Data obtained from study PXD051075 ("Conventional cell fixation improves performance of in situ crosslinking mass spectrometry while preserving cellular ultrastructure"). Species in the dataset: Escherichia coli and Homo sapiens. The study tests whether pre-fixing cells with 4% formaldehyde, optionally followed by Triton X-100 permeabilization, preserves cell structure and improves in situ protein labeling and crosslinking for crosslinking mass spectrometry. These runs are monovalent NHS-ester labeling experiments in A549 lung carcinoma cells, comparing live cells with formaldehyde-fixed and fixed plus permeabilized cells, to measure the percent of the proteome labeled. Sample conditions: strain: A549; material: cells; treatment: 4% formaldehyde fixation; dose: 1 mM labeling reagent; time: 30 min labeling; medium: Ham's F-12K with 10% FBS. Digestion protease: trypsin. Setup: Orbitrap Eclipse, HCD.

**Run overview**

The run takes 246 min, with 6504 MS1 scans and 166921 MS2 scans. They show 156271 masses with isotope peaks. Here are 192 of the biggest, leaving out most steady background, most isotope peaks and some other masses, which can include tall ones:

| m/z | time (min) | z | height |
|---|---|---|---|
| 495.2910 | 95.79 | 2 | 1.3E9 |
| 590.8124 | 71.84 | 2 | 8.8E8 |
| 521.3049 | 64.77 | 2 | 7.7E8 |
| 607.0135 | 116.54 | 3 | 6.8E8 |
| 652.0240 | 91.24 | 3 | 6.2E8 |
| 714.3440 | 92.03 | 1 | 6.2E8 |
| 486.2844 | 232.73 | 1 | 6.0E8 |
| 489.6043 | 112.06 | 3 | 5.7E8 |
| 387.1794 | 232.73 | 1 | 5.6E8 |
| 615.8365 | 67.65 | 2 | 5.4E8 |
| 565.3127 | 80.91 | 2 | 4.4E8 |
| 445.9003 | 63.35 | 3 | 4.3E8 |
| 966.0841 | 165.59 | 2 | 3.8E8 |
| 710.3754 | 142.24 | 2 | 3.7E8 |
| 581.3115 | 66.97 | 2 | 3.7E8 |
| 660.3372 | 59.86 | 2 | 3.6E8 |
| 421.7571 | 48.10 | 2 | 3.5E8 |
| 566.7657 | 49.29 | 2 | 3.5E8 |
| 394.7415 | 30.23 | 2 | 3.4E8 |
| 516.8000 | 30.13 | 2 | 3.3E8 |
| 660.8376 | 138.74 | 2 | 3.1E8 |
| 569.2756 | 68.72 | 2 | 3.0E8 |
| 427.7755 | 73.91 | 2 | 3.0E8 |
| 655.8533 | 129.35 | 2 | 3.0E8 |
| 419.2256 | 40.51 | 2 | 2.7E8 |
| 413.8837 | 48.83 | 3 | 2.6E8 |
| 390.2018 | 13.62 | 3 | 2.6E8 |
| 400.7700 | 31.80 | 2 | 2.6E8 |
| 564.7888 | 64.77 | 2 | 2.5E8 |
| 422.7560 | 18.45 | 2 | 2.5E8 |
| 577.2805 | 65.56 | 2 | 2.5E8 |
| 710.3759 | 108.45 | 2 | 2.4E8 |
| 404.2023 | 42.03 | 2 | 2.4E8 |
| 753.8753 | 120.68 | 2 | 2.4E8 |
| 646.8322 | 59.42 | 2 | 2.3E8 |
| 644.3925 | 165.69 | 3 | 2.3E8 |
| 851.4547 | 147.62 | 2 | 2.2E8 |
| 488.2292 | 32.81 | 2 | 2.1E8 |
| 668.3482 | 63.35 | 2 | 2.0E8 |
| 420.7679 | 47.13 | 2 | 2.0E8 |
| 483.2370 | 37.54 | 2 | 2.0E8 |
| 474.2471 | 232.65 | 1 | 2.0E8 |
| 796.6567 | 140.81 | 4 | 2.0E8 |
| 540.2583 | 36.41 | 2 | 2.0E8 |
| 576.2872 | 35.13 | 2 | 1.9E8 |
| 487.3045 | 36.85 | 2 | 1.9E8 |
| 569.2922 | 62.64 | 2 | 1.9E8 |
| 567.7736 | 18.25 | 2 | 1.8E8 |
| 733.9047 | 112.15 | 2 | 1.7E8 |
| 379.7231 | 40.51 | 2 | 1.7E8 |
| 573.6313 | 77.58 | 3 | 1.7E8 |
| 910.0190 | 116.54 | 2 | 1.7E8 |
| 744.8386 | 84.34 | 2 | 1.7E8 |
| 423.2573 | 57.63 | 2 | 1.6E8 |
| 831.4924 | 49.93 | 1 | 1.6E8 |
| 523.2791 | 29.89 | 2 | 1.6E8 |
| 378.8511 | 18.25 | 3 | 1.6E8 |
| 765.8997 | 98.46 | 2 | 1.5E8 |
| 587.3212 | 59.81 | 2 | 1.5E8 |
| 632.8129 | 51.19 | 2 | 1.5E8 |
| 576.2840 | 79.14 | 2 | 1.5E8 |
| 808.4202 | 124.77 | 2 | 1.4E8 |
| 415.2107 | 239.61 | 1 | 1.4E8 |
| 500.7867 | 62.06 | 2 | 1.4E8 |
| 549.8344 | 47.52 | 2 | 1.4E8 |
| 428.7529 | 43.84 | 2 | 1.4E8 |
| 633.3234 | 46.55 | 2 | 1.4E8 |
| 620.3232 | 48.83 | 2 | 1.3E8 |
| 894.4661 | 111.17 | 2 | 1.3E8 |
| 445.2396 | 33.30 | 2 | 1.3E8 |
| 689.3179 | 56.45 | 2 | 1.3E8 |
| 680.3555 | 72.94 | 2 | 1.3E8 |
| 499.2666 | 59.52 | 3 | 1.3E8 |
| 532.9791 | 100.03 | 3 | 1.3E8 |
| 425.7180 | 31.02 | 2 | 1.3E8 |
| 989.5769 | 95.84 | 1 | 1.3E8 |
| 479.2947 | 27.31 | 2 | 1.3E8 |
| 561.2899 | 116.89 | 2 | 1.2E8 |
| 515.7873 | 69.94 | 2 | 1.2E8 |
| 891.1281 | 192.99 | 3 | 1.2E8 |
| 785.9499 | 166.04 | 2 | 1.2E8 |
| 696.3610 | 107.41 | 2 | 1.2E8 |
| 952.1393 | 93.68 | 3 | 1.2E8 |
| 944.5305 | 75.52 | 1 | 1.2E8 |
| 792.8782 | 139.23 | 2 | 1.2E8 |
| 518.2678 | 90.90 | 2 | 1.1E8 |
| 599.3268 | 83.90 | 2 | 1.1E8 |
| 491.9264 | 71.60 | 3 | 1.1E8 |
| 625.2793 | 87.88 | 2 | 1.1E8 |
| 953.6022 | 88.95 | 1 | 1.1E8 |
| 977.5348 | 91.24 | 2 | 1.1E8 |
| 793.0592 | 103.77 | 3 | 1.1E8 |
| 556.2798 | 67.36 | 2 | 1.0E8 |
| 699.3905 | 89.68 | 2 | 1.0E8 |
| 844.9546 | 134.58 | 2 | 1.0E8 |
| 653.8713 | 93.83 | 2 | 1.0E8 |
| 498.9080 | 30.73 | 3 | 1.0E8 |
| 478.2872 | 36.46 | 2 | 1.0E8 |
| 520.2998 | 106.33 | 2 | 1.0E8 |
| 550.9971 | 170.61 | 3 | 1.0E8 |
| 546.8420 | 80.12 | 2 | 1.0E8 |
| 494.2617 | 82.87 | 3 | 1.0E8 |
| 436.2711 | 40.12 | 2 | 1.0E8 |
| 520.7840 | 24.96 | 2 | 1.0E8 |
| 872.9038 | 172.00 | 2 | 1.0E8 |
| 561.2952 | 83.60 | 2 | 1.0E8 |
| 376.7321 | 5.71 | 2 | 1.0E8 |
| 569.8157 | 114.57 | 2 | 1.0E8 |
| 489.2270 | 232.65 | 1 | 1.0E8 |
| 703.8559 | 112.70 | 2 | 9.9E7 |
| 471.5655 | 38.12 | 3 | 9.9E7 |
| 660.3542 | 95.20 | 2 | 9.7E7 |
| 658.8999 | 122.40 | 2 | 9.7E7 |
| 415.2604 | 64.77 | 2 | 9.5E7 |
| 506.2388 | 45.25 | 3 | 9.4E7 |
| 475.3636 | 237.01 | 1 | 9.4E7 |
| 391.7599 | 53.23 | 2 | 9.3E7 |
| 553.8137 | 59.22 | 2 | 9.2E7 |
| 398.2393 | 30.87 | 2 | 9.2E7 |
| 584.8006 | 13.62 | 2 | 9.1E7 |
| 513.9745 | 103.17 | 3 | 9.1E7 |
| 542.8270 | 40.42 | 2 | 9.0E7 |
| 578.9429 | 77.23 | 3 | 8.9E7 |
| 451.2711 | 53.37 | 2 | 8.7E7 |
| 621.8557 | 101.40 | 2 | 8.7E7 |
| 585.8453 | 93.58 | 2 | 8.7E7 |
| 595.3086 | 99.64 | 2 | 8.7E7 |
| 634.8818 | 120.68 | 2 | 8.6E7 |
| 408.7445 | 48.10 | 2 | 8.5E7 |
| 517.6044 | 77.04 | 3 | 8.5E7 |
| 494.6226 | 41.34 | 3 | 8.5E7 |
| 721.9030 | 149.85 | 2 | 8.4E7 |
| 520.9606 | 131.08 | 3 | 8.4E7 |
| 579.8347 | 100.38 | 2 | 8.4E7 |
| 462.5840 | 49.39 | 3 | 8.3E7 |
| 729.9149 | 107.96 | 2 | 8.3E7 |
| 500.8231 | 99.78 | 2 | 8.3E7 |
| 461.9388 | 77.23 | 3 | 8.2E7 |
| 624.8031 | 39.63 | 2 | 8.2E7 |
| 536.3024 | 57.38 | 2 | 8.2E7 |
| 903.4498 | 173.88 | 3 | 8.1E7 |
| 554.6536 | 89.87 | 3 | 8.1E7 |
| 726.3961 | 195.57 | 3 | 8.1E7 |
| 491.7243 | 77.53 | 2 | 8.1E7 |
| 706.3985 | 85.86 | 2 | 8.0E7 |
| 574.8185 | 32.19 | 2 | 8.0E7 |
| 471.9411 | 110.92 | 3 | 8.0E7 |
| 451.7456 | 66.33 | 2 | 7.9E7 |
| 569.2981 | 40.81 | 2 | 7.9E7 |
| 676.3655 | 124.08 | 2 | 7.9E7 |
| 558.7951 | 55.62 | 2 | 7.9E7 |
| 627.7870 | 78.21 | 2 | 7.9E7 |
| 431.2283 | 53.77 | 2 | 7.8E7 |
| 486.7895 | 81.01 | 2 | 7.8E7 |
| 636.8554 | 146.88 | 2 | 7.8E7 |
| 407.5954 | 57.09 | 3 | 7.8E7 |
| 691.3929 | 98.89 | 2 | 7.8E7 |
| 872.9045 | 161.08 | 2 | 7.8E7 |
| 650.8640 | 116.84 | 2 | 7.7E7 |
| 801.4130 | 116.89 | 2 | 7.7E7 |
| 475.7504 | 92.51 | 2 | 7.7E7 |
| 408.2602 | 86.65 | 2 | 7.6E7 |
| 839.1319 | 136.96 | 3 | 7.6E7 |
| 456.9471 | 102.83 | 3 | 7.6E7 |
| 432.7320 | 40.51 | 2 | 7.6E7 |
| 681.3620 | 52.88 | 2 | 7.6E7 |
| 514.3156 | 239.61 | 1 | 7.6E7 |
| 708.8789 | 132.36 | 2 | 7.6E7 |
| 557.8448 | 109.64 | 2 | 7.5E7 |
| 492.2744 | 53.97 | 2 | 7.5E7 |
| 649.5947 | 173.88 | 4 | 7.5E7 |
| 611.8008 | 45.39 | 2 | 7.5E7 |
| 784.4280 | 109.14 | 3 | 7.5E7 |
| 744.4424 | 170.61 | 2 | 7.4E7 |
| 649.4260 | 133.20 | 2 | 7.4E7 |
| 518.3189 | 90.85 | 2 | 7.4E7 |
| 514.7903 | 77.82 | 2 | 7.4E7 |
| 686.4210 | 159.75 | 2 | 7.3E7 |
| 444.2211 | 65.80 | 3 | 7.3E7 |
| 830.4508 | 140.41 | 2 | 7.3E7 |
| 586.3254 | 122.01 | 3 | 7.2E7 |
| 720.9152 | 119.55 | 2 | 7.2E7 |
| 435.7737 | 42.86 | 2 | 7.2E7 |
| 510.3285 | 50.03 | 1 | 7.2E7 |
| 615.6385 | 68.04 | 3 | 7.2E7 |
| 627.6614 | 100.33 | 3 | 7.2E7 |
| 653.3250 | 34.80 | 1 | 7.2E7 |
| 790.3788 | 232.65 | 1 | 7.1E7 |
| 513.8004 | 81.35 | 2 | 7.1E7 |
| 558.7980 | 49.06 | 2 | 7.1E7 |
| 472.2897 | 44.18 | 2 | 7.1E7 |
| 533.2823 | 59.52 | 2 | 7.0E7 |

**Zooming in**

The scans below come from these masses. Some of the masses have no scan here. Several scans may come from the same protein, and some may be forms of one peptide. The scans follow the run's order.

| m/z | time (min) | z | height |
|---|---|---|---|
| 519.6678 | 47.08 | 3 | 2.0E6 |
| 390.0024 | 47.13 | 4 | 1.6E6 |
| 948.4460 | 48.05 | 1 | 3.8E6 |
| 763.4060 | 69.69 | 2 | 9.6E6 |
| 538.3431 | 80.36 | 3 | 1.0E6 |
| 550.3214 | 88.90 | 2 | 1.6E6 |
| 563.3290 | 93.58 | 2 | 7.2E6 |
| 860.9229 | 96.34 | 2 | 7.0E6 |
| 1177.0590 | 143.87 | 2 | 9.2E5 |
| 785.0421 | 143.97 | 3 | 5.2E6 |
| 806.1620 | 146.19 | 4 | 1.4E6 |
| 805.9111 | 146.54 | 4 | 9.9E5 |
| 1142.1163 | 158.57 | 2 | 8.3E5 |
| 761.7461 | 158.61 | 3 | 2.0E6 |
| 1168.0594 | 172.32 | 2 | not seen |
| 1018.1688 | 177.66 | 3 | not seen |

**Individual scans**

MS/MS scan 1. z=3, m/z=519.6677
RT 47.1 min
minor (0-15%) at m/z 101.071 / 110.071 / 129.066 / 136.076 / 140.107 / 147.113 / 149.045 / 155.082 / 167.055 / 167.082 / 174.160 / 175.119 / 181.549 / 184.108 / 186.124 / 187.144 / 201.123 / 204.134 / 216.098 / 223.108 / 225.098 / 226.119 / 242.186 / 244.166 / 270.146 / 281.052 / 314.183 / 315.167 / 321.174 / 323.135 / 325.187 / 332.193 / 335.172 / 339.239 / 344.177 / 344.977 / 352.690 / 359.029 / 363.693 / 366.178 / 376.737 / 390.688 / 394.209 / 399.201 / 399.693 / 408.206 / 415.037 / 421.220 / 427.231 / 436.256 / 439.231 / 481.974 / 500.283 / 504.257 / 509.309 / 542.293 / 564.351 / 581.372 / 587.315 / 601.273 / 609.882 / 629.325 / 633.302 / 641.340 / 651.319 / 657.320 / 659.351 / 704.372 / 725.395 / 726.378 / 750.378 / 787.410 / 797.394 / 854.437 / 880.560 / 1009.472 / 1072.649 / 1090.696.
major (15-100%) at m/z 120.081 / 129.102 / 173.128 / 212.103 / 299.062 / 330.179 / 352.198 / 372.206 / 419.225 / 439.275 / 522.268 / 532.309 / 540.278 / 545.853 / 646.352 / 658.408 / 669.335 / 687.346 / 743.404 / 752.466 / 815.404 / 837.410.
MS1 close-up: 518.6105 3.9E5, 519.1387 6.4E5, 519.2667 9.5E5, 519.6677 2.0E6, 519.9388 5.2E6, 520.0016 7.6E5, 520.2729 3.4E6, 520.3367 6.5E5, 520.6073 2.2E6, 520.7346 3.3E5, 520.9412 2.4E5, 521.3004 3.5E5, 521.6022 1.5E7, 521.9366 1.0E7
Fragment annotation:
- y1 +K, 147.113
- y2 +P, 244.166
- y6, 752.466
- y6^2+, 376.737
- y7 +K, 880.560
- y9 +PL, 1090.696
- y9^2+, 545.853
- y10^2+ +A, 581.372
- y11^2+ +G, 609.882
- y12^2+ +P, 658.408
- y12^3+, 439.275
- y13^3+ +K, 481.974
- b2 +LK, 242.186
- b3 +P, 339.239
- b6 +GAP, 564.351
- y1-18, 129.102
Peptide: LKPGAPLKPK(prop)LNPK
Match confidence: leaning, 75%
Close rivals: something unlisted - doubtful, 25%
Source protein: Filamin-B (FLNB, O75369), if the peptide is right

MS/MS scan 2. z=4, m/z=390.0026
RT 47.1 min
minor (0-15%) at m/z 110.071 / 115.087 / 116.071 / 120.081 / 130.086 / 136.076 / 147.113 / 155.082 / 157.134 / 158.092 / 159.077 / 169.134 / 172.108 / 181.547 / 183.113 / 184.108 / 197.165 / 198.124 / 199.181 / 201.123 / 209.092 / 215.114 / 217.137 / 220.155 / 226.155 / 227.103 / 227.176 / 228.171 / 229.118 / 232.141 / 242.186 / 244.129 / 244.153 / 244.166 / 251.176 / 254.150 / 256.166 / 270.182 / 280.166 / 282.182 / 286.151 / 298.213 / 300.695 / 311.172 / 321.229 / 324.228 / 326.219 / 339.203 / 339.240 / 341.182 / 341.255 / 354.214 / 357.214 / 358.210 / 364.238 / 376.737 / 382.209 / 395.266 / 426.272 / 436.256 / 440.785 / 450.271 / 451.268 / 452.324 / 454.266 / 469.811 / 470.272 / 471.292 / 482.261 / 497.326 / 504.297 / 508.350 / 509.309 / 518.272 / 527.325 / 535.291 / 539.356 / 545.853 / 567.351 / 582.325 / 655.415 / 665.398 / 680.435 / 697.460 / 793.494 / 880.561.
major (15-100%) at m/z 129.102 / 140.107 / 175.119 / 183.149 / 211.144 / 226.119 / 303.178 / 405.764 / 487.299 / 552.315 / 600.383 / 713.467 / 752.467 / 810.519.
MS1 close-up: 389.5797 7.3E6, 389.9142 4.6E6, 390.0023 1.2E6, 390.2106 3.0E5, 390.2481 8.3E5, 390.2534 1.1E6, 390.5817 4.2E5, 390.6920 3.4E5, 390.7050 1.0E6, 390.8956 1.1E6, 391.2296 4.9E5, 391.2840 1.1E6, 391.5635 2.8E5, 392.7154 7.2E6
Fragment annotation:
- y1 +K, 147.113
- y2 +P, 244.166
- y3 +N, 358.210
- y4 +L, 471.292
- y5 +K(prop), 655.415
- y6 +P, 752.467
- y6^2+, 376.737
- y7 +K, 880.561
- y7^2+, 440.785
- y8^2+ +L, 497.326
- y9^2+ +P, 545.853
- y9^3+, 364.238
- b2 +LK, 242.186
- b3 +P, 339.240
- y1-18, 129.102
- y1-17, 130.086
- y2-18, 226.155
- y3-17, 341.182
- y4-17, 454.266
- b3-18, 321.229
- b5-17, 450.271
Peptide: LKPGAPLKPK(prop)LNPK
Match confidence: tentative, 40%
Close rivals: something unlisted - tentative, 60%
Source protein: Filamin-B (FLNB, O75369), if the peptide is right

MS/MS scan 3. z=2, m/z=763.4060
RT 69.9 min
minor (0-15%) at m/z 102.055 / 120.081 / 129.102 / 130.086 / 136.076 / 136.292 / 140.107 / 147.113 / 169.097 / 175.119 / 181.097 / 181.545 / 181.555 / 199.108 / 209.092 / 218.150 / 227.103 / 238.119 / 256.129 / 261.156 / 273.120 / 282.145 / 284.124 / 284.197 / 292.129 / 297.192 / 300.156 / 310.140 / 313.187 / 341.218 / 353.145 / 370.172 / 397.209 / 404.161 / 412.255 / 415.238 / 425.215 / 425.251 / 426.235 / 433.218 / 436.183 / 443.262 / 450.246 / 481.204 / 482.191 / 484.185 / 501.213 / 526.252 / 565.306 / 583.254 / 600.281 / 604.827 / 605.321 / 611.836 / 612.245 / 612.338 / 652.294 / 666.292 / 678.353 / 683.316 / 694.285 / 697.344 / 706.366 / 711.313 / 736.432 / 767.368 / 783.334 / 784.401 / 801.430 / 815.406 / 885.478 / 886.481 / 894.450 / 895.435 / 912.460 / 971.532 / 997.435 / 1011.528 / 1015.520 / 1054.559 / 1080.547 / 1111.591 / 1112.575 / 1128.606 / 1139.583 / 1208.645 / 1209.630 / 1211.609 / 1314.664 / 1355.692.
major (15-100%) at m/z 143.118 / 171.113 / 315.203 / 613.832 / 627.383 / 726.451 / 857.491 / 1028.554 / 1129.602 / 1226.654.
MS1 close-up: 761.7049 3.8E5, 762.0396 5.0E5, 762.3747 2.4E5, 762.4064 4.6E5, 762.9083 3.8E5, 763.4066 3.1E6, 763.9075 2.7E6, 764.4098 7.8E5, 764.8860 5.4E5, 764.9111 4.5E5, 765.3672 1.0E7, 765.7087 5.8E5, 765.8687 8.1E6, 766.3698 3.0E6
Fragment annotation:
- y1 +K, 147.113
- y2 +A, 218.150
- y3 +P, 315.203
- y4 +Q, 443.262
- y5 +K(prop), 627.383
- y6 +V, 726.451
- y7 +M, 857.491
- y8 +N, 971.532
- y9 +G, 1028.554
- y10 +T, 1129.602
- y10^2+, 565.306
- y11 +P, 1226.654
- y11^2+, 613.832
- y12 +E, 1355.692
- y12^2+, 678.353
- b2 +GI, 171.113
- b3 +E, 300.156
- b4 +P, 397.209
- b11, 1211.609
- y1-18, 129.102
- y1-17, 130.086
- y3-18, 297.192
- y4-18, 425.251
- y4-17, 426.235
- y9-17, 1011.528
- y10-18, 1111.591
- y10-17, 1112.575
- y11-18, 1208.645
- y11-17, 1209.630
- y11-18^2+, 604.827
- y11-17^2+, 605.321
- b3-18, 282.145
- b7-17, 652.294
- b8-17, 783.334
- a2, 143.118
- int PA, 169.097
- int PT-18, 181.097
- int PT, 199.108
- int EP-18, 209.092
- int EP, 227.103
- int PTG-18, 238.119
- int PTG, 256.129
- int TGN, 273.120
- int VK(prop), 284.197
- int K(prop)Q, 313.187
- int PTGN, 370.172
- int TGNM, 404.161
- int VK(prop)Q, 412.255
- int MVK(prop), 415.238
- int PTGNM, 501.213
- int PTGNMV, 600.281
- imm E, 102.055
Peptide: GIEPTGNMVK(prop)QPAK
Match confidence: fairly confident, 90%
Close rivals: none in contention
Source protein: Filamin-B (FLNB, O75369)

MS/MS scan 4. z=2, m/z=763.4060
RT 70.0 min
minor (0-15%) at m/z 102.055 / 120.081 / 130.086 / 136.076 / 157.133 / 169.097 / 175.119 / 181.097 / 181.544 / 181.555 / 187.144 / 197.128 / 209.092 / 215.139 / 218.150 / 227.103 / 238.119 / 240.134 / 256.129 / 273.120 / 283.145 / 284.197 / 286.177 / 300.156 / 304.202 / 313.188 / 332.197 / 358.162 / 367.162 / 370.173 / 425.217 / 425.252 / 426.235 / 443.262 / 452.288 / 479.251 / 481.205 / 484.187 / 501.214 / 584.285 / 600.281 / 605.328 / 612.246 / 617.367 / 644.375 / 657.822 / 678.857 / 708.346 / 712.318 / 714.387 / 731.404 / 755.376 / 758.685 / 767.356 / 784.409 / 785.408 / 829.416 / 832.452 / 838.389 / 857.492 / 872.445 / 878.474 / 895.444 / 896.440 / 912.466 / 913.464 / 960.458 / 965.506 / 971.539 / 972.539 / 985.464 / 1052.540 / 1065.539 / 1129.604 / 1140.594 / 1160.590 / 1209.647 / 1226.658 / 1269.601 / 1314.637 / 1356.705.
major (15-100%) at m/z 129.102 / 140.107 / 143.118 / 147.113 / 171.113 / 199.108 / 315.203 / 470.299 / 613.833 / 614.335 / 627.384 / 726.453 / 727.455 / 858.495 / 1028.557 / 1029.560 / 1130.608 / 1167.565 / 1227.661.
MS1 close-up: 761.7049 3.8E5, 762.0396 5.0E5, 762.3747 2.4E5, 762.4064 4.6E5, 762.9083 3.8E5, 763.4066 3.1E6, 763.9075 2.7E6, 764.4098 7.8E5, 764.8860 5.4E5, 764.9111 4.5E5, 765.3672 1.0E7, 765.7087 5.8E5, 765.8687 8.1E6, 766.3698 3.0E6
Same precursor as scan 3 and at about the same time. The peaks in common include scan 3's y5, y6, y7, y8, y9, y10, y11 and y11^2+.
Fragment annotation:
- y1 +K, 147.113
- y2 +A, 218.150
- y3 +P, 315.203
- y4 +Q, 443.262
- y5 +K(prop), 627.384
- y6 +V, 726.453
- y7 +M, 857.492
- y8 +N, 971.539
- y9 +G, 1028.557
- y10 +T, 1129.604
- y11 +P, 1226.658
- y11^2+, 613.833
- b2 +GI, 171.113
- b3 +E, 300.156
- y1-18, 129.102
- y1-17, 130.086
- y4-18, 425.252
- y4-17, 426.235
- b10-18, 1065.539
- a2, 143.118
- int PTG-18, 238.119
- int PTG, 256.129
- int TGN, 273.120
- int PTGN, 370.173
- int PTGNM, 501.214
- int PTGNMV, 600.281
- imm E, 102.055
Peptide: GIEPTGNMVK(prop)QPAK
Match confidence: fairly confident, 90%
Close rivals: none in contention
Source protein: Filamin-B (FLNB, O75369)

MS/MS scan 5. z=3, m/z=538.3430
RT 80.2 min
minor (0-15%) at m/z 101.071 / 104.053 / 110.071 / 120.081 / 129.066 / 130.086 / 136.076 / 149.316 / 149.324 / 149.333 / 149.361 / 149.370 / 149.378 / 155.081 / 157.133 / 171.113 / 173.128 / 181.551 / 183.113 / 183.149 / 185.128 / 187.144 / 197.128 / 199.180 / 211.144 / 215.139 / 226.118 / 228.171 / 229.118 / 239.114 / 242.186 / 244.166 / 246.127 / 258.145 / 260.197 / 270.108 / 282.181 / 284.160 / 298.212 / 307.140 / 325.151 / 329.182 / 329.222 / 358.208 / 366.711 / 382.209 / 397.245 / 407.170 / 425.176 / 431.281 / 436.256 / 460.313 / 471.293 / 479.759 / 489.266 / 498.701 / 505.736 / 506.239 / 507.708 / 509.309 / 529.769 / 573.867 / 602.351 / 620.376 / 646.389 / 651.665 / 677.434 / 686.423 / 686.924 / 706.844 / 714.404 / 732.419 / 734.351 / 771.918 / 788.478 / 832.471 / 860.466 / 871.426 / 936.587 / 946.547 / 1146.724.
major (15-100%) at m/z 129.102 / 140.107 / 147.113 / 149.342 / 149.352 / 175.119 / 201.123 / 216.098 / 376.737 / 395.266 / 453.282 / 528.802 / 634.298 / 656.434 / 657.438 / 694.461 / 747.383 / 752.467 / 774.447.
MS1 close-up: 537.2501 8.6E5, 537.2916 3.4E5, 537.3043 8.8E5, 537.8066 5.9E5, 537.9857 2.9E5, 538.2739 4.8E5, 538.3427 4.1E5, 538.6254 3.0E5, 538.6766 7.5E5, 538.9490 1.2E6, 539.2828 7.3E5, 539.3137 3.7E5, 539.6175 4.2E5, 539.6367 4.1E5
Fragment annotation:
- y1 +K, 147.113
- y2 +P, 244.166
- y3 +N, 358.208
- y4 +L, 471.293
- y6 +PK(prop), 752.467
- y6^2+, 376.737
- y7 +K(prop), 936.587
- y9 +PL, 1146.724
- y9^2+, 573.867
- y12^2+ +PGA, 686.423
- b2 +LK, 242.186
- b7, 677.434
- b8^2+ +K(prop), 431.281
- y1-18, 129.102
- y1-17, 130.086
- y4-18, 453.282
- int PGA, 226.118
- int APL, 282.181
- int PLK(prop), 395.266
- int PGAPL, 436.256
- int PK(prop)LN, 509.309
- int PGAPLK(prop), 620.376
- y12^2+ iso1, 686.924
Peptide: LKPGAPLK(prop)PK(prop)LNPK
Match confidence: fairly confident, 90%
Close rivals: none in contention
Source protein: Filamin-B (FLNB, O75369)

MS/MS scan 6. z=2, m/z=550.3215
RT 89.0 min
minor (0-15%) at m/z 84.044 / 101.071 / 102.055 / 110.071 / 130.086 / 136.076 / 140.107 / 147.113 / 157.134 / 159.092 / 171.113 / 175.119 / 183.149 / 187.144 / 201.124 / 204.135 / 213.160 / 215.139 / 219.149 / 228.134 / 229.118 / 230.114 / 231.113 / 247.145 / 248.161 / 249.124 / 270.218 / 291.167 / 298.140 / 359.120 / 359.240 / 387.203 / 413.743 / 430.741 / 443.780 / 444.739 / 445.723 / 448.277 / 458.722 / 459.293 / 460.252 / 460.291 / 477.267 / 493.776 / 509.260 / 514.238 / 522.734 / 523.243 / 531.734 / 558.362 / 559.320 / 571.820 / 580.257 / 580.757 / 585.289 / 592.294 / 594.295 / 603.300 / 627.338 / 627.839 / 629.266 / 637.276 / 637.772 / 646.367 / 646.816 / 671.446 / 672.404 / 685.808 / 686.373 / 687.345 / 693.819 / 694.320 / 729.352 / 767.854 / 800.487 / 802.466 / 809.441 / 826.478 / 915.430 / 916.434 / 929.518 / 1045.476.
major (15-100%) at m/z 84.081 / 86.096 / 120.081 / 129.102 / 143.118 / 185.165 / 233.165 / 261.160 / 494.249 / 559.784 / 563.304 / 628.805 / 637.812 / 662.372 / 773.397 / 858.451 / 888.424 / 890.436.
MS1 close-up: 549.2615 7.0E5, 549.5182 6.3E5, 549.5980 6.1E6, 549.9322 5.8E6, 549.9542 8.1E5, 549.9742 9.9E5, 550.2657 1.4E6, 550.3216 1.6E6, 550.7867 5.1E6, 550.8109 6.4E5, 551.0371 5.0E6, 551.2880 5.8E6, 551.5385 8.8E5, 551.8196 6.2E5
Fragment annotation:
- y1 +K, 147.113
- y3 +K(prop)Q, 459.293
- y4 +V, 558.362
- y5 +L, 671.446
- y6 +E, 800.487
- b2 +GL, 171.113
- b8^2+, 477.267
- y1-18, 129.102
- y1-17, 130.086
- a2, 143.118
- imm E-18, 84.044
- imm K-17, 84.081
- imm L/I, 86.096
- imm Q, 101.071
- imm E, 102.055
Peptide: GLEELVK(prop)QK
Match confidence: leaning, 75%
Close rivals: something unlisted - doubtful, 25%
Source protein: Filamin-B (FLNB, O75369), if the peptide is right

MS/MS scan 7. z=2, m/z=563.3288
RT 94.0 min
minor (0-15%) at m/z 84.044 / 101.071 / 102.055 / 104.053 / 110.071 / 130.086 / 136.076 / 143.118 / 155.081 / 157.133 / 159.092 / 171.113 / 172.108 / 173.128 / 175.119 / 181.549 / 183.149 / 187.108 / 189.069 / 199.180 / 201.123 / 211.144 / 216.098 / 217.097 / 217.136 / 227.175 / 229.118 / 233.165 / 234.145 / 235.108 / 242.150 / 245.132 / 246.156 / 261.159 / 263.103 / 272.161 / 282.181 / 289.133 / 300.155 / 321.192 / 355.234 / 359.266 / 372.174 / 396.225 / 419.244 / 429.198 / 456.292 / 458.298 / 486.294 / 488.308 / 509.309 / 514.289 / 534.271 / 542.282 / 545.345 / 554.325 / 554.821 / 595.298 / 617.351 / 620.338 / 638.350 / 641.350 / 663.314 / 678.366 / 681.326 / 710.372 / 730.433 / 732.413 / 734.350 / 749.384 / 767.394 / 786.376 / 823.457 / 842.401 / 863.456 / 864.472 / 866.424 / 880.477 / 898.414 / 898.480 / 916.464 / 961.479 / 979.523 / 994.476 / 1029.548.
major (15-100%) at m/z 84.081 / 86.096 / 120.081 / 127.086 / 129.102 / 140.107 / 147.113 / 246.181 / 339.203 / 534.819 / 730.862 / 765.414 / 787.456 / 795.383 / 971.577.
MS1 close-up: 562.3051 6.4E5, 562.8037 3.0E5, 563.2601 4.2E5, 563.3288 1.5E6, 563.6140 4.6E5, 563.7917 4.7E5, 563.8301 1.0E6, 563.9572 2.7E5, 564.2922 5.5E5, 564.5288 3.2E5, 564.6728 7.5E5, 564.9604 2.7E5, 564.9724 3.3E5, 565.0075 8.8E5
Fragment annotation:
- y1 +K, 147.113
- y2 +V, 246.181
- y3 +L, 359.266
- y4 +E, 488.308
- y5 +E, 617.351
- y6 +L, 730.433
- y7 +G, 787.456
- y8 +K(prop), 971.577
- y8^2+, 486.294
- y9^2+ +P, 534.819
- b2 +GP, 155.081
- b3 +K(prop), 339.203
- b4 +G, 396.225
- b5 +L, 509.309
- b6 +E, 638.350
- b7 +E, 767.394
- b8 +L, 880.477
- y1-18, 129.102
- y1-17, 130.086
- b3-18, 321.192
- b6-18, 620.338
- b7-18, 749.384
- b8-17, 863.456
- a2, 127.086
- precursor-18^2+, 554.325
- precursor-17^2+, 554.821
- int GL-28, 143.118
- int GL, 171.113
- int K(prop)G, 242.150
- int PK(prop), 282.181
- int GLE, 300.155
- int K(prop)GL, 355.234
- int LEE, 372.174
- int GLEE, 429.198
- int PK(prop)GLEE, 710.372
- imm E-18, 84.044
- imm K-17, 84.081
- imm L/I, 86.096
- imm E, 102.055
Peptide: GPK(prop)GLEELVK
Match confidence: fairly confident, 90%
Close rivals: none in contention
Source protein: Filamin-B (FLNB, O75369)

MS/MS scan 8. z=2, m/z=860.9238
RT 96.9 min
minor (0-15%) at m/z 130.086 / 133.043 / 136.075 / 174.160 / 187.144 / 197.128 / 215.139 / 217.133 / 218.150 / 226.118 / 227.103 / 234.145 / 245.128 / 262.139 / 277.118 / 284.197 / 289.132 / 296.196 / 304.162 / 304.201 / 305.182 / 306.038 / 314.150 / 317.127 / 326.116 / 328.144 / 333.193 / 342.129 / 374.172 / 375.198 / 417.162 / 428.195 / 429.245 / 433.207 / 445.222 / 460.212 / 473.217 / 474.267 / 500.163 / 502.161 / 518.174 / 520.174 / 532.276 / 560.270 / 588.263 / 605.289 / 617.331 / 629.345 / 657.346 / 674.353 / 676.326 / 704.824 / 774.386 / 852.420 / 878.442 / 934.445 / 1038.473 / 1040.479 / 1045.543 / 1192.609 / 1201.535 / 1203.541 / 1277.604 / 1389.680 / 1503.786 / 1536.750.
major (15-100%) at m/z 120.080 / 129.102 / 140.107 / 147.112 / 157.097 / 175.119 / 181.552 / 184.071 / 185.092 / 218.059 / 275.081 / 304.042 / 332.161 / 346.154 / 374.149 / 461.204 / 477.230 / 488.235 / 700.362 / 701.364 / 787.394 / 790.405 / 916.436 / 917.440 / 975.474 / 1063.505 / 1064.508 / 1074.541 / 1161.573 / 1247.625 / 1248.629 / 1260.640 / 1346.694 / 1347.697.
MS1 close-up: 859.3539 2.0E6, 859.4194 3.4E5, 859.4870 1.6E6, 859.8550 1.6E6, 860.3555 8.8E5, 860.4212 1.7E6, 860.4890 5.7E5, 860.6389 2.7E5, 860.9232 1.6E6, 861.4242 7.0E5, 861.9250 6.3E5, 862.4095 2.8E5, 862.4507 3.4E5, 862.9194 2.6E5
Fragment annotation:
- y1 +K, 147.112
- y2 +S, 234.145
- y3 +A, 305.182
- y5 +GD, 477.230
- y6 +Q, 605.289
- y7 +A, 676.326
- y9 +DK(prop), 975.474
- y9^2+, 488.235
- y10 +V, 1074.541
- y11 +S, 1161.573
- y12 +V, 1260.640
- y13 +E, 1389.680
- y14 +F, 1536.750
- b2 +SP, 185.092
- b3 +F, 332.161
- b4 +E, 461.204
- b5 +V, 560.270
- y1-18, 129.102
- y1-17, 130.086
- y6-17, 588.263
- b3-18, 314.150
- a2, 157.097
- a3, 304.162
- a4, 433.207
- a5, 532.276
- int PFE, 374.172
- imm F, 120.080
Peptide: SPFEVSVDK(prop)AQGDASK
Match confidence: fairly confident, 90%
Close rivals: none in contention
Source protein: Filamin-B (FLNB, O75369)

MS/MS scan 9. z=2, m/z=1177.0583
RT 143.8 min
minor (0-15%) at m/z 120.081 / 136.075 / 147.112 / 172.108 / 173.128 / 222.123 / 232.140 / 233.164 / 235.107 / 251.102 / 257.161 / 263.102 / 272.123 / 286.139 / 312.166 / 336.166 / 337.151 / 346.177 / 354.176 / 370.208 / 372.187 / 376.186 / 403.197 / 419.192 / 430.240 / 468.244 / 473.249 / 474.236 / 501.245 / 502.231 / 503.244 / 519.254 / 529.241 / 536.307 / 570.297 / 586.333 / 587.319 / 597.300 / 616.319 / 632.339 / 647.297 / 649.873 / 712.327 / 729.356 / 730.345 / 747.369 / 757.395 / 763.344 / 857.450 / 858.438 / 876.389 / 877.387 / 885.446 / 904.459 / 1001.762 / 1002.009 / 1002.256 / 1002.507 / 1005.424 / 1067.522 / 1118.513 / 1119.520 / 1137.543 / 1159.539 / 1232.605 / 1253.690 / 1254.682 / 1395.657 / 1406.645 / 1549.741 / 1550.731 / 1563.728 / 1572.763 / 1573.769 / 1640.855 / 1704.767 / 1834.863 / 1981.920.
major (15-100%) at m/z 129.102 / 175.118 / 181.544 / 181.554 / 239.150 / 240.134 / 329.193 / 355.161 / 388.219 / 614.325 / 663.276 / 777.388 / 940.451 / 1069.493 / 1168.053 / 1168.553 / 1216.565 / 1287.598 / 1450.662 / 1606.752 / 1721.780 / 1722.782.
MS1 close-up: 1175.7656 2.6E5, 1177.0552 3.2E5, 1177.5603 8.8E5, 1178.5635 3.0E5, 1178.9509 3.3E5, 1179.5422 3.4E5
Fragment annotation:
- y1 +R, 175.118
- y2 +G, 232.140
- y3 +P, 329.193
- y4 +T, 430.240
- y6 +PS, 614.325
- y7 +Y, 777.388
- y8 +Y, 940.451
- y9 +E, 1069.493
- y10 +F, 1216.565
- y11 +A, 1287.598
- y12 +Y, 1450.662
- y13 +V, 1549.741
- y14 +G, 1606.752
- y15 +D, 1721.780
- y16 +L, 1834.863
- y17 +F, 1981.920
- b2 +QK, 257.161
- b3 +D, 372.187
- b4 +F, 519.254
- b5 +L, 632.339
- b6 +D, 747.369
- y3-17, 312.166
- y6-17, 597.300
- b2-18, 239.150
- b2-17, 240.134
- b3-18, 354.176
- b3-17, 355.161
- b4-18, 501.245
- b4-17, 502.231
- b6-18, 729.356
- b6-17, 730.345
- b8-18, 885.446
- b12-18, 1395.657
- precursor-18^2+, 1168.053
- precursor-17^2+, 1168.553
- int YA, 235.107
- int DF, 263.102
- int DGV, 272.123
- int LDG, 286.139
- int DFL, 376.186
- imm F, 120.081
- imm Y, 136.075
- y13 iso1, 1550.731
- y15 iso1, 1722.782
Peptide: QKDFLDGVYAFEYYPSTPGR
Match confidence: confident, 99%
Close rivals: none in contention
Source protein: Filamin-B (FLNB, O75369)

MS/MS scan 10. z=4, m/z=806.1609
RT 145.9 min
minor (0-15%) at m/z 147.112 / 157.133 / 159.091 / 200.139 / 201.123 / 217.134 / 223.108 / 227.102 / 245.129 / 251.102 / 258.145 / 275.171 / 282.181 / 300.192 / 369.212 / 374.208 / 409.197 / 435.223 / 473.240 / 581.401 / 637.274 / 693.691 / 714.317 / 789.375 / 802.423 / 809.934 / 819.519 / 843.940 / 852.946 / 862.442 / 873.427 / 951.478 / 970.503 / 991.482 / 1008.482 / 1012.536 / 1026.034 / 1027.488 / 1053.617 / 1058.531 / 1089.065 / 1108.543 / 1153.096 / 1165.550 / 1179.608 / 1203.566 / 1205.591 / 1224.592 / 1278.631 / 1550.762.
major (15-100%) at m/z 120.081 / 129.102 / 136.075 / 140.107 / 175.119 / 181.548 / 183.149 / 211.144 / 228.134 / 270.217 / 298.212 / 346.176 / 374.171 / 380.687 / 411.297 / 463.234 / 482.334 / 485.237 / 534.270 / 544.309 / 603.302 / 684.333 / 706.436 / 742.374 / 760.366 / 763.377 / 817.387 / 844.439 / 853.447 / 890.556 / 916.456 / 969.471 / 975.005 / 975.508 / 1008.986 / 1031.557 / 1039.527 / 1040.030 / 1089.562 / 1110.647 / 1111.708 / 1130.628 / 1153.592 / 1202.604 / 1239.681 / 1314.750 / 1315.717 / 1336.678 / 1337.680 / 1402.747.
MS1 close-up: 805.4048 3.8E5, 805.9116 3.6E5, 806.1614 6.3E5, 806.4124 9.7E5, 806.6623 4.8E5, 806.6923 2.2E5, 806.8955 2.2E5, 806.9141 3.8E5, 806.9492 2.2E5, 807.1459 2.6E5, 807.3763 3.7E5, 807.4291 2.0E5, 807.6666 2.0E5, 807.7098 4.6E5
Fragment annotation:
- y1 +K, 147.112
- y2 +Q, 275.171
- y4 +GM, 463.234
- y5 +A, 534.270
- y7 +PE, 760.366
- y7^2+, 380.687
- y8 +G, 817.387
- y8^2+, 409.197
- y9 +V, 916.456
- b2 +YS, 251.102
- b4 +IA, 435.223
- b12, 1336.678
- b14^2+ +PK(cam), 809.934
- b15^2+ +S, 853.447
- b17^2+ +PF, 975.508
- b18^2+ +E, 1040.030
- b18^3+, 693.691
- b19^2+ +V, 1089.562
- b20^2+ +Q, 1153.592
- b21^3+ +V, 802.423
- y1-18, 129.102
- y2-17, 258.145
- y10-17, 1027.488
- y23-17^2+, 1278.631
- b3-18, 346.176
- b11-18, 1205.591
- b11-18^2+, 603.302
- b15-18^2+, 844.439
- a2, 223.108
- int IAI, 298.212
- int PFE, 374.171
- int PFEV, 473.240
- imm F, 120.081
- imm Y, 136.075
- imm W, 159.091
- b12 iso1, 1337.680
Peptide: YSIAITWGGHHIPK(cam)SPFEVQVGPEAGMQK
Match confidence: leaning, 70%
Close rivals: something unlisted - doubtful, 30%
Source protein: Filamin-B (FLNB, O75369), if the peptide is right

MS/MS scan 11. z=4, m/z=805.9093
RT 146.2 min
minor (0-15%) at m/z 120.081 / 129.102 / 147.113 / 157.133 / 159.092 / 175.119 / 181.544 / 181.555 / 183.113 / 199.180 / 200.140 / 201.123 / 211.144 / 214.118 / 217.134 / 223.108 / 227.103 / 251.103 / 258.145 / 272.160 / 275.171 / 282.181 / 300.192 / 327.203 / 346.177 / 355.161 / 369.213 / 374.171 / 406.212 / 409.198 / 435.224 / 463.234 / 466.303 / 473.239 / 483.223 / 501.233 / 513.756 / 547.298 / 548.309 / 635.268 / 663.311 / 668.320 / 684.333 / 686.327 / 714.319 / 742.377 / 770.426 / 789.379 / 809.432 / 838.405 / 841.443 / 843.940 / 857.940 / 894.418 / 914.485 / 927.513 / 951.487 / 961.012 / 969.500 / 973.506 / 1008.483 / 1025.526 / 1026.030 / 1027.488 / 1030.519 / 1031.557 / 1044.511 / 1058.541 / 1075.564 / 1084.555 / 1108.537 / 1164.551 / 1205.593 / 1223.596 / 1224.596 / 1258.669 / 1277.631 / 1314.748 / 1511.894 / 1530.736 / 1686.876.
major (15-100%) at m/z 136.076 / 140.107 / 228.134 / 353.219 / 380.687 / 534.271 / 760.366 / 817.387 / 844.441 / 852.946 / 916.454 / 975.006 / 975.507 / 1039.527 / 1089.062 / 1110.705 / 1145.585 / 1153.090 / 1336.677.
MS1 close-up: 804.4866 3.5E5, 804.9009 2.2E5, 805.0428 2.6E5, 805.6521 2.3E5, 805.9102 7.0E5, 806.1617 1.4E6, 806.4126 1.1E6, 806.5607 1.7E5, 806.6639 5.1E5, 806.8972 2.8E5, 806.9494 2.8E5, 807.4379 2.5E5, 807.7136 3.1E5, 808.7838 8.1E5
Fragment annotation:
- y1 +K, 147.113
- y2 +Q, 275.171
- y3 +M, 406.212
- y4 +G, 463.234
- y5 +A, 534.271
- y6 +E, 663.311
- y7 +P, 760.366
- y7^2+, 380.687
- y8 +G, 817.387
- y8^2+, 409.198
- y9 +V, 916.454
- y10 +Q, 1044.511
- b2 +YS, 251.103
- b4 +IA, 435.224
- b5 +I, 548.309
- b11, 1223.596
- b12 +I, 1336.677
- b14^2+ +PK(prop), 809.432
- b15^2+ +S, 852.946
- b17^2+ +PF, 975.006
- b18^2+ +E, 1039.527
- b19^2+ +V, 1089.062
- b20^2+ +Q, 1153.090
- y1-18, 129.102
- y2-17, 258.145
- y10-17, 1027.488
- y10-18^2+, 513.756
- y23-18^2+, 1277.631
- b3-18, 346.177
- b11-18, 1205.593
- b15-18, 1686.876
- b15-18^2+, 843.940
- b18-18^2+, 1030.519
- a2, 223.108
- int SI-18, 183.113
- int VQ-28, 200.140
- int SI, 201.123
- int IP, 211.144
- int PE, 227.103
- int VQ, 228.134
- int K(prop)S, 272.160
- int PK(prop), 282.181
- int VQV, 327.203
- int GPEA, 355.161
- int PK(prop)S, 369.213
- int PFE, 374.171
- int PFEV, 473.239
- int PK(prop)SPFE, 742.377
- imm F, 120.081
- imm Y, 136.076
- imm W, 159.092
- b15-18^2+ iso1, 844.441
- b17^2+ iso1, 975.507
- b11 iso1, 1224.596
Peptide: YSIAITWGGHHIPK(prop)SPFEVQVGPEAGMQK
Match confidence: fairly confident, 90%
Close rivals: none in contention
Source protein: Filamin-B (FLNB, O75369)

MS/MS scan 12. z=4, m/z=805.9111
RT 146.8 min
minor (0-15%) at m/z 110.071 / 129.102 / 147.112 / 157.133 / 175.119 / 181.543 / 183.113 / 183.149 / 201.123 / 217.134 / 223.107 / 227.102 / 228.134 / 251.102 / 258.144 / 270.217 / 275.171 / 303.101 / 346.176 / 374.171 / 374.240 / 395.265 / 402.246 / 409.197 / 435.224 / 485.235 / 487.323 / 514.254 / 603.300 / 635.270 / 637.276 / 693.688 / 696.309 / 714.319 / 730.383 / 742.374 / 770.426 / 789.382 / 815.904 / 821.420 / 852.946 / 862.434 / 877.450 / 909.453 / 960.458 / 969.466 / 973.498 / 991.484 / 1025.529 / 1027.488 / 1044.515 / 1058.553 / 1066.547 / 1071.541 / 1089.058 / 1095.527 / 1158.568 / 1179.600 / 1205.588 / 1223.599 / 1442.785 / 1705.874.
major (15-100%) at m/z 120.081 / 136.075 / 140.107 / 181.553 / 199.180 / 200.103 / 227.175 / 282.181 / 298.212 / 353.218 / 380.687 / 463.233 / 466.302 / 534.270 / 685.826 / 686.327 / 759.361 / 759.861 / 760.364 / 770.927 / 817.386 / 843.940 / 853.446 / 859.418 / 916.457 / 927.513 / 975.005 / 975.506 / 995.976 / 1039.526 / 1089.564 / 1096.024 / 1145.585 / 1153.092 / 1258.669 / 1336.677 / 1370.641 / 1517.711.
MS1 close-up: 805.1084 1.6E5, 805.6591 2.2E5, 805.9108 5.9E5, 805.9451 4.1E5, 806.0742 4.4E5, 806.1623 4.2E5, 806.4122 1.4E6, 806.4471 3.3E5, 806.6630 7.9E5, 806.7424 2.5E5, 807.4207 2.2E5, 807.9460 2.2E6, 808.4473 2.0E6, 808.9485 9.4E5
The same precursor as scan 11. Shared peaks include scan 11's y4, y5, y7, y7^2+, y8, y8^2+, y9 and y10.
Fragment annotation:
- y1 +K, 147.112
- y2 +Q, 275.171
- y4 +GM, 463.233
- y5 +A, 534.270
- y7 +PE, 760.364
- y7^2+, 380.687
- y8 +G, 817.386
- y8^2+, 409.197
- y9 +V, 916.457
- y10 +Q, 1044.515
- b2 +YS, 251.102
- b4 +IA, 435.224
- b11, 1223.599
- b12 +I, 1336.677
- b15^2+ +PK(prop)S, 852.946
- b17^2+ +PF, 975.005
- b18^2+ +E, 1039.526
- b19^2+ +V, 1089.058
- b20^2+ +Q, 1153.092
- b23^3+ +VGP, 853.446
- y1-18, 129.102
- y2-17, 258.144
- y10-17, 1027.488
- b3-18, 346.176
- b11-18, 1205.588
- b11-18^2+, 603.300
- b15-18^2+, 843.940
- a2, 223.107
- int IAI, 298.212
- int PFE, 374.171
- int IPK(prop), 395.265
- int PK(prop)SPFE, 742.374
- imm H, 110.071
- imm F, 120.081
- imm Y, 136.075
- b17^2+ iso1, 975.506
- b19^2+ iso1, 1089.564
Peptide: YSIAITWGGHHIPK(prop)SPFEVQVGPEAGMQK
Match confidence: fairly confident, 85%
Close rivals: something unlisted - doubtful, 15%
Source protein: Filamin-B (FLNB, O75369)

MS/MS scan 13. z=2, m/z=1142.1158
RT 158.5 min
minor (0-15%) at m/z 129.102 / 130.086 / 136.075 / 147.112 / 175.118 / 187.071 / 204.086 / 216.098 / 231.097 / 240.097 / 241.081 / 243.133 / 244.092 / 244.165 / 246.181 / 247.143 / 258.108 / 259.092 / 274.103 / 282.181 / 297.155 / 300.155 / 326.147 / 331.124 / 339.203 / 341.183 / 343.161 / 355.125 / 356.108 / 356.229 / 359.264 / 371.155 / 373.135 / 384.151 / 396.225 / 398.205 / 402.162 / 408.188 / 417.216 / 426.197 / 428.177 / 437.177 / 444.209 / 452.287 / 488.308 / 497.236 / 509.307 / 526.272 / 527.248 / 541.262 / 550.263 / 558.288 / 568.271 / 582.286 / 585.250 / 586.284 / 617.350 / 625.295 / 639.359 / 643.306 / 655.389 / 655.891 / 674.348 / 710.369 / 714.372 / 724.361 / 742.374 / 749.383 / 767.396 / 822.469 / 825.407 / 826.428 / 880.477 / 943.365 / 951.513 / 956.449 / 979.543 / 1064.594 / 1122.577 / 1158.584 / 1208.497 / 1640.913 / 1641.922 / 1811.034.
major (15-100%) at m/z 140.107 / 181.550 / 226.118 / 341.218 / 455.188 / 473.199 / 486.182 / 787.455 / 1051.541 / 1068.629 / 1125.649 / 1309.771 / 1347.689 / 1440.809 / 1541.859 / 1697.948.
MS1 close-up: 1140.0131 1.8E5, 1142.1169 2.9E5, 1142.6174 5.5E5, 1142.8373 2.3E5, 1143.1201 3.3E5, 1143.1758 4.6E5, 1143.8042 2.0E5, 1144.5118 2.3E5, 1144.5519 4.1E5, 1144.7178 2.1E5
Relative to scan 7, this peptide measures about 1157.57 Da heavier. Shared peaks include that scan's y1, y2, y3, y4, y5 and y7.
Fragment annotation:
- y1 +K, 147.112
- y2 +V, 246.181
- y3 +L, 359.264
- y4 +E, 488.308
- y5 +E, 617.350
- y7 +GL, 787.455
- y9 +PK(prop), 1068.629
- y10 +G, 1125.649
- y11 +K(prop), 1309.771
- y11^2+, 655.389
- y12 +M, 1440.809
- y13 +T, 1541.859
- y14 +V, 1640.913
- y15 +G, 1697.948
- y16 +L, 1811.034
- b6, 473.199
- b7 +L, 586.284
- b8 +G, 643.306
- b9 +V, 742.374
- b12 +TMK(prop), 1158.584
- y1-18, 129.102
- y1-17, 130.086
- b5-18, 326.147
- b6-18, 455.188
- b7-18, 568.271
- b8-18, 625.295
- b9-18, 724.361
- b10-18, 825.407
- b11-18, 956.449
- a7, 558.288
- a9, 714.372
- int GE, 187.071
- int AGS, 216.098
- int EE-28, 231.097
- int EE-18, 241.081
- int EL, 243.133
- int EE, 259.092
- int SGE, 274.103
- int PK(prop), 282.181
- int GEL, 300.155
- int GSGE, 331.124
- int K(prop)GP, 339.203
- int GPK(prop)G, 396.225
- int TMK(prop), 417.216
- int PK(prop)GL, 452.287
- int PK(prop)GLEE, 710.369
- y11^2+ iso1, 655.891
- y14 iso1, 1641.922
Peptide: AAGSGELGVTMK(prop)GPK(prop)GLEELVK
Match confidence: fairly confident, 90%
Close rivals: none in contention
Source protein: Filamin-B (FLNB, O75369)

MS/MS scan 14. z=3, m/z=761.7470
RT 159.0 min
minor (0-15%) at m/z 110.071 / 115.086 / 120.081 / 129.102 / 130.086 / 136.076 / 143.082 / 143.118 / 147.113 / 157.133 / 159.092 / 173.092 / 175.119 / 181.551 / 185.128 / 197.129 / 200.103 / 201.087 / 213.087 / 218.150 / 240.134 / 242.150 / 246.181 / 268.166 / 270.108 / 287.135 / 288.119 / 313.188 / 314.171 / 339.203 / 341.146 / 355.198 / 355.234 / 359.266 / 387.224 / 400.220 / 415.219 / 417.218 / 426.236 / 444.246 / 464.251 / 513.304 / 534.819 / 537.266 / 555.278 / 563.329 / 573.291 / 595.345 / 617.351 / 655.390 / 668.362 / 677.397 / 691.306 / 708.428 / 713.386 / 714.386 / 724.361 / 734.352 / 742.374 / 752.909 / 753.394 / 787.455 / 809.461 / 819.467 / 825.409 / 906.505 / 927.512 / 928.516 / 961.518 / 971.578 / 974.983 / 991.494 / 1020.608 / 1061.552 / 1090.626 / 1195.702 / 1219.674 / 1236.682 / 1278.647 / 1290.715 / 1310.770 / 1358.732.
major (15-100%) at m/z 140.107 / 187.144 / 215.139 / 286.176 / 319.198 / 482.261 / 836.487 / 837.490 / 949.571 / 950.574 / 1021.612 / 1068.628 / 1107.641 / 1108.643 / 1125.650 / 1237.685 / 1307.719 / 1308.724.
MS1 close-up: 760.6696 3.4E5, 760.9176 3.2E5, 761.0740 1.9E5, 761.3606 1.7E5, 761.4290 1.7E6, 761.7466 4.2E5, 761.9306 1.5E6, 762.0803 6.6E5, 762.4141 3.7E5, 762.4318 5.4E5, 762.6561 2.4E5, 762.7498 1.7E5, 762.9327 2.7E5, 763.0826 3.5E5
The same neutral mass as scan 13, at another charge. The peaks in common include scan 13's y1, y2, y3, y5, y7, y9, y10 and y11^2+.
Fragment annotation:
- y1 +K, 147.113
- y2 +V, 246.181
- y3 +L, 359.266
- y5 +EE, 617.351
- y7 +GL, 787.455
- y8 +K(prop), 971.578
- y9 +P, 1068.628
- y9^2+, 534.819
- y10 +G, 1125.650
- y10^2+, 563.329
- y11^2+ +K(prop), 655.390
- y20^3+, 714.386
- b2 +AA, 143.082
- b3 +G, 200.103
- b4 +S, 287.135
- b9, 742.374
- y1-18, 129.102
- y1-17, 130.086
- y10-18, 1107.641
- b9-18, 724.361
- b10-18, 825.409
- a2, 115.086
- int K(prop)GP, 339.203
- int K(prop)GL, 355.234
- int TMK(prop), 417.218
Peptide: AAGSGELGVTMK(prop)GPK(prop)GLEELVK
Match confidence: fairly confident, 90%
Close rivals: none in contention
Source protein: Filamin-B (FLNB, O75369)

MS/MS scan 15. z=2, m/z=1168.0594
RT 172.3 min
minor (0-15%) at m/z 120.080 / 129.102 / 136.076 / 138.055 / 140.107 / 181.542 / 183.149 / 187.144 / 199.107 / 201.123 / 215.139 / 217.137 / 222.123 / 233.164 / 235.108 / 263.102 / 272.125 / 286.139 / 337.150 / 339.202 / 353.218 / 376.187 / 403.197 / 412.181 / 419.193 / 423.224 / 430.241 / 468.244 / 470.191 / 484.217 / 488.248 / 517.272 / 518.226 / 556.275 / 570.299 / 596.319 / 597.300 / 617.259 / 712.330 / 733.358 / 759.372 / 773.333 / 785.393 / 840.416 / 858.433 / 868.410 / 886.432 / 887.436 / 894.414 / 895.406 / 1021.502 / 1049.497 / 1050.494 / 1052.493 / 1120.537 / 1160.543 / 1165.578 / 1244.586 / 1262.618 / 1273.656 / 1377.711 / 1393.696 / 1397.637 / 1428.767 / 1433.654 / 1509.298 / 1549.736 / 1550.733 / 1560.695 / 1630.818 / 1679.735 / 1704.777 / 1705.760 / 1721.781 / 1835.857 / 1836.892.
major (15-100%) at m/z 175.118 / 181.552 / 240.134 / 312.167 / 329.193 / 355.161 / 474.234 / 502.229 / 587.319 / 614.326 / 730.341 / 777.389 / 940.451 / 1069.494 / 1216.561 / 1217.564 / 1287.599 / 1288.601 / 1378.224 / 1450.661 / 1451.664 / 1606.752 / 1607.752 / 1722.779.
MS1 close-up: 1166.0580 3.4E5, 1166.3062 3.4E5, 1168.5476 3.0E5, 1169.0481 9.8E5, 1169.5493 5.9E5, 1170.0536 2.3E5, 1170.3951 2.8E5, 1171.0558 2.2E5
Against scan 9, the neutral mass is about 18.00 Da lighter. Shared peaks include that scan's y7, y8, y9, y10, y11, y12, y13 and y14.
Fragment annotation:
- y1 +R, 175.118
- y3 +PG, 329.193
- y4 +T, 430.241
- y5 +S, 517.272
- y6 +P, 614.326
- y7 +Y, 777.389
- y8 +Y, 940.451
- y9 +E, 1069.494
- y10 +F, 1216.561
- y11 +A, 1287.599
- y12 +Y, 1450.661
- y13 +V, 1549.736
- y14 +G, 1606.752
- b14, 1721.781
- b18^2+, 1052.493
- y3-17, 312.167
- y6-18, 596.319
- y6-17, 597.300
- y7-18, 759.372
- b2-17, 240.134
- b3-17, 355.161
- b4-17, 502.229
- b6-17, 712.330
- int TP, 199.107
- int YA, 235.108
- int DF, 263.102
- int PST, 286.139
- int DFL, 376.187
- imm F, 120.080
- imm Y, 136.076
- y11 iso1, 1288.601
Peptide: QKDFLD(-h2o)GVYAFEYYPSTPGR
Match confidence: tentative, 55%
Close rivals: QKD(-h2o)FLDGVYAFEYYPSTPGR - doubtful, 30%; something unlisted - doubtful, 15%
The doubt is over which residue is modified.
Source protein: Filamin-B (FLNB, O75369)

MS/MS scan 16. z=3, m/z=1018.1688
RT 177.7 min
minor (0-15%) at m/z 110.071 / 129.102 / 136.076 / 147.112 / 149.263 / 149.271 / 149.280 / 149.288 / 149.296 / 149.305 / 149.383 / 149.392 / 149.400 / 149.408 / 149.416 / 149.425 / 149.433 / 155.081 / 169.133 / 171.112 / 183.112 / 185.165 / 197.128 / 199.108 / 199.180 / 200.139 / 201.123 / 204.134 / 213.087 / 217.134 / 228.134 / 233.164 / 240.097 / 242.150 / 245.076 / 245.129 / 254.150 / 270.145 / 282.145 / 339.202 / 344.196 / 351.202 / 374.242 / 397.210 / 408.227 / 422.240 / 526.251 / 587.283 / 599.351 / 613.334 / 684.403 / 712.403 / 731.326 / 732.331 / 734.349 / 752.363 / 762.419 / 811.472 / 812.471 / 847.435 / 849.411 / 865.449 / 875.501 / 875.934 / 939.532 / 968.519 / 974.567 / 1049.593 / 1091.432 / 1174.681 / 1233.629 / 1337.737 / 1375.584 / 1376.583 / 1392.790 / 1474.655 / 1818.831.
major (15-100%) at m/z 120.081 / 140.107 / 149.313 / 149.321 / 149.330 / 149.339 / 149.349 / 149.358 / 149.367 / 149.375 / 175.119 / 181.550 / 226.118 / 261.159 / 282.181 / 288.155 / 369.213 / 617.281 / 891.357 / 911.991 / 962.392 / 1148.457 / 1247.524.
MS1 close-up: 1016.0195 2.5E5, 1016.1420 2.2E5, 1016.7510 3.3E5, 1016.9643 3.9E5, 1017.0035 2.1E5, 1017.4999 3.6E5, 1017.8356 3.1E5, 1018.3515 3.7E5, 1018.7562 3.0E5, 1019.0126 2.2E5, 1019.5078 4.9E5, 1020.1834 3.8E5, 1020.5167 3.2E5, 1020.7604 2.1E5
Fragment annotation:
- y1 +R, 175.119
- y5, 617.281
- y6 +N, 731.326
- y7 +C(cam), 891.357
- y8 +A, 962.392
- y9 +E, 1091.432
- y10 +G, 1148.457
- y11 +V, 1247.524
- y12 +Q, 1375.584
- y13 +V, 1474.655
- b2 +IF, 261.159
- b3 +F, 408.227
- b7, 752.363
- b8 +I, 865.449
- b7-18, 734.349
- b8-18, 847.435
- a2, 233.164
- imm F, 120.081
- y6 iso1, 732.331
- y12 iso1, 1376.583
Peptide: IFFAGDTIPK(prop)SPFVVQVGEAC(cam)NPNAC(cam)R isolated at M+2
Match confidence: fairly confident, 90%
Close rivals: none in contention
Source protein: Filamin-B (FLNB, O75369)

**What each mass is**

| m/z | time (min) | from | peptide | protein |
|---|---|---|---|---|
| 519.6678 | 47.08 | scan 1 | LKPGAPLKPK(prop)LNPK (uncertain) | FLNB, if the peptide is right |
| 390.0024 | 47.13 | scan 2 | LKPGAPLKPK(prop)LNPK (only a guess) | FLNB, if the peptide is right |
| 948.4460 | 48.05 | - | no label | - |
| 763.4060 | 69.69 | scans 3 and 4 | GIEPTGNMVK(prop)QPAK | FLNB |
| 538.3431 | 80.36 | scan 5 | LKPGAPLK(prop)PK(prop)LNPK | FLNB |
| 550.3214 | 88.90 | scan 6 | GLEELVK(prop)QK (uncertain) | FLNB, if the peptide is right |
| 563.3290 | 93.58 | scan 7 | GPK(prop)GLEELVK | FLNB |
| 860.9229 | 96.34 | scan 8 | SPFEVSVDK(prop)AQGDASK | FLNB |
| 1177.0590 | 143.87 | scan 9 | QKDFLDGVYAFEYYPSTPGR | FLNB |
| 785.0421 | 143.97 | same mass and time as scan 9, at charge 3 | QKDFLDGVYAFEYYPSTPGR | FLNB |
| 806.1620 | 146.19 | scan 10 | YSIAITWGGHHIPK(cam)SPFEVQVGPEAGMQK (uncertain) | FLNB, if the peptide is right |
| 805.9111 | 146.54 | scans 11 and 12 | YSIAITWGGHHIPK(prop)SPFEVQVGPEAGMQK | FLNB |
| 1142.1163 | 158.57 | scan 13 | AAGSGELGVTMK(prop)GPK(prop)GLEELVK | FLNB |
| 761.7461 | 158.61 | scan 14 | AAGSGELGVTMK(prop)GPK(prop)GLEELVK | FLNB |
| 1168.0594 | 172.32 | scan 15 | QKDFLD(-h2o)GVYAFEYYPSTPGR (site uncertain) | FLNB |
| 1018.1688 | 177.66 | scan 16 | IFFAGDTIPK(prop)SPFVVQVGEAC(cam)NPNAC(cam)R isolated at M+2 | FLNB |

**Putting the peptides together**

- Scans 3, 4, 5, 7, 8, 9, 11, 12, 13, 14, 15 and 16: 8 peptides of Filamin-B (FLNB, O75369). These scans cover residues 242-255, 263-276, 341-356, 430-456 and 481-551 of its 2602 residues. Scans 1, 2, 6 and 10 may belong here too.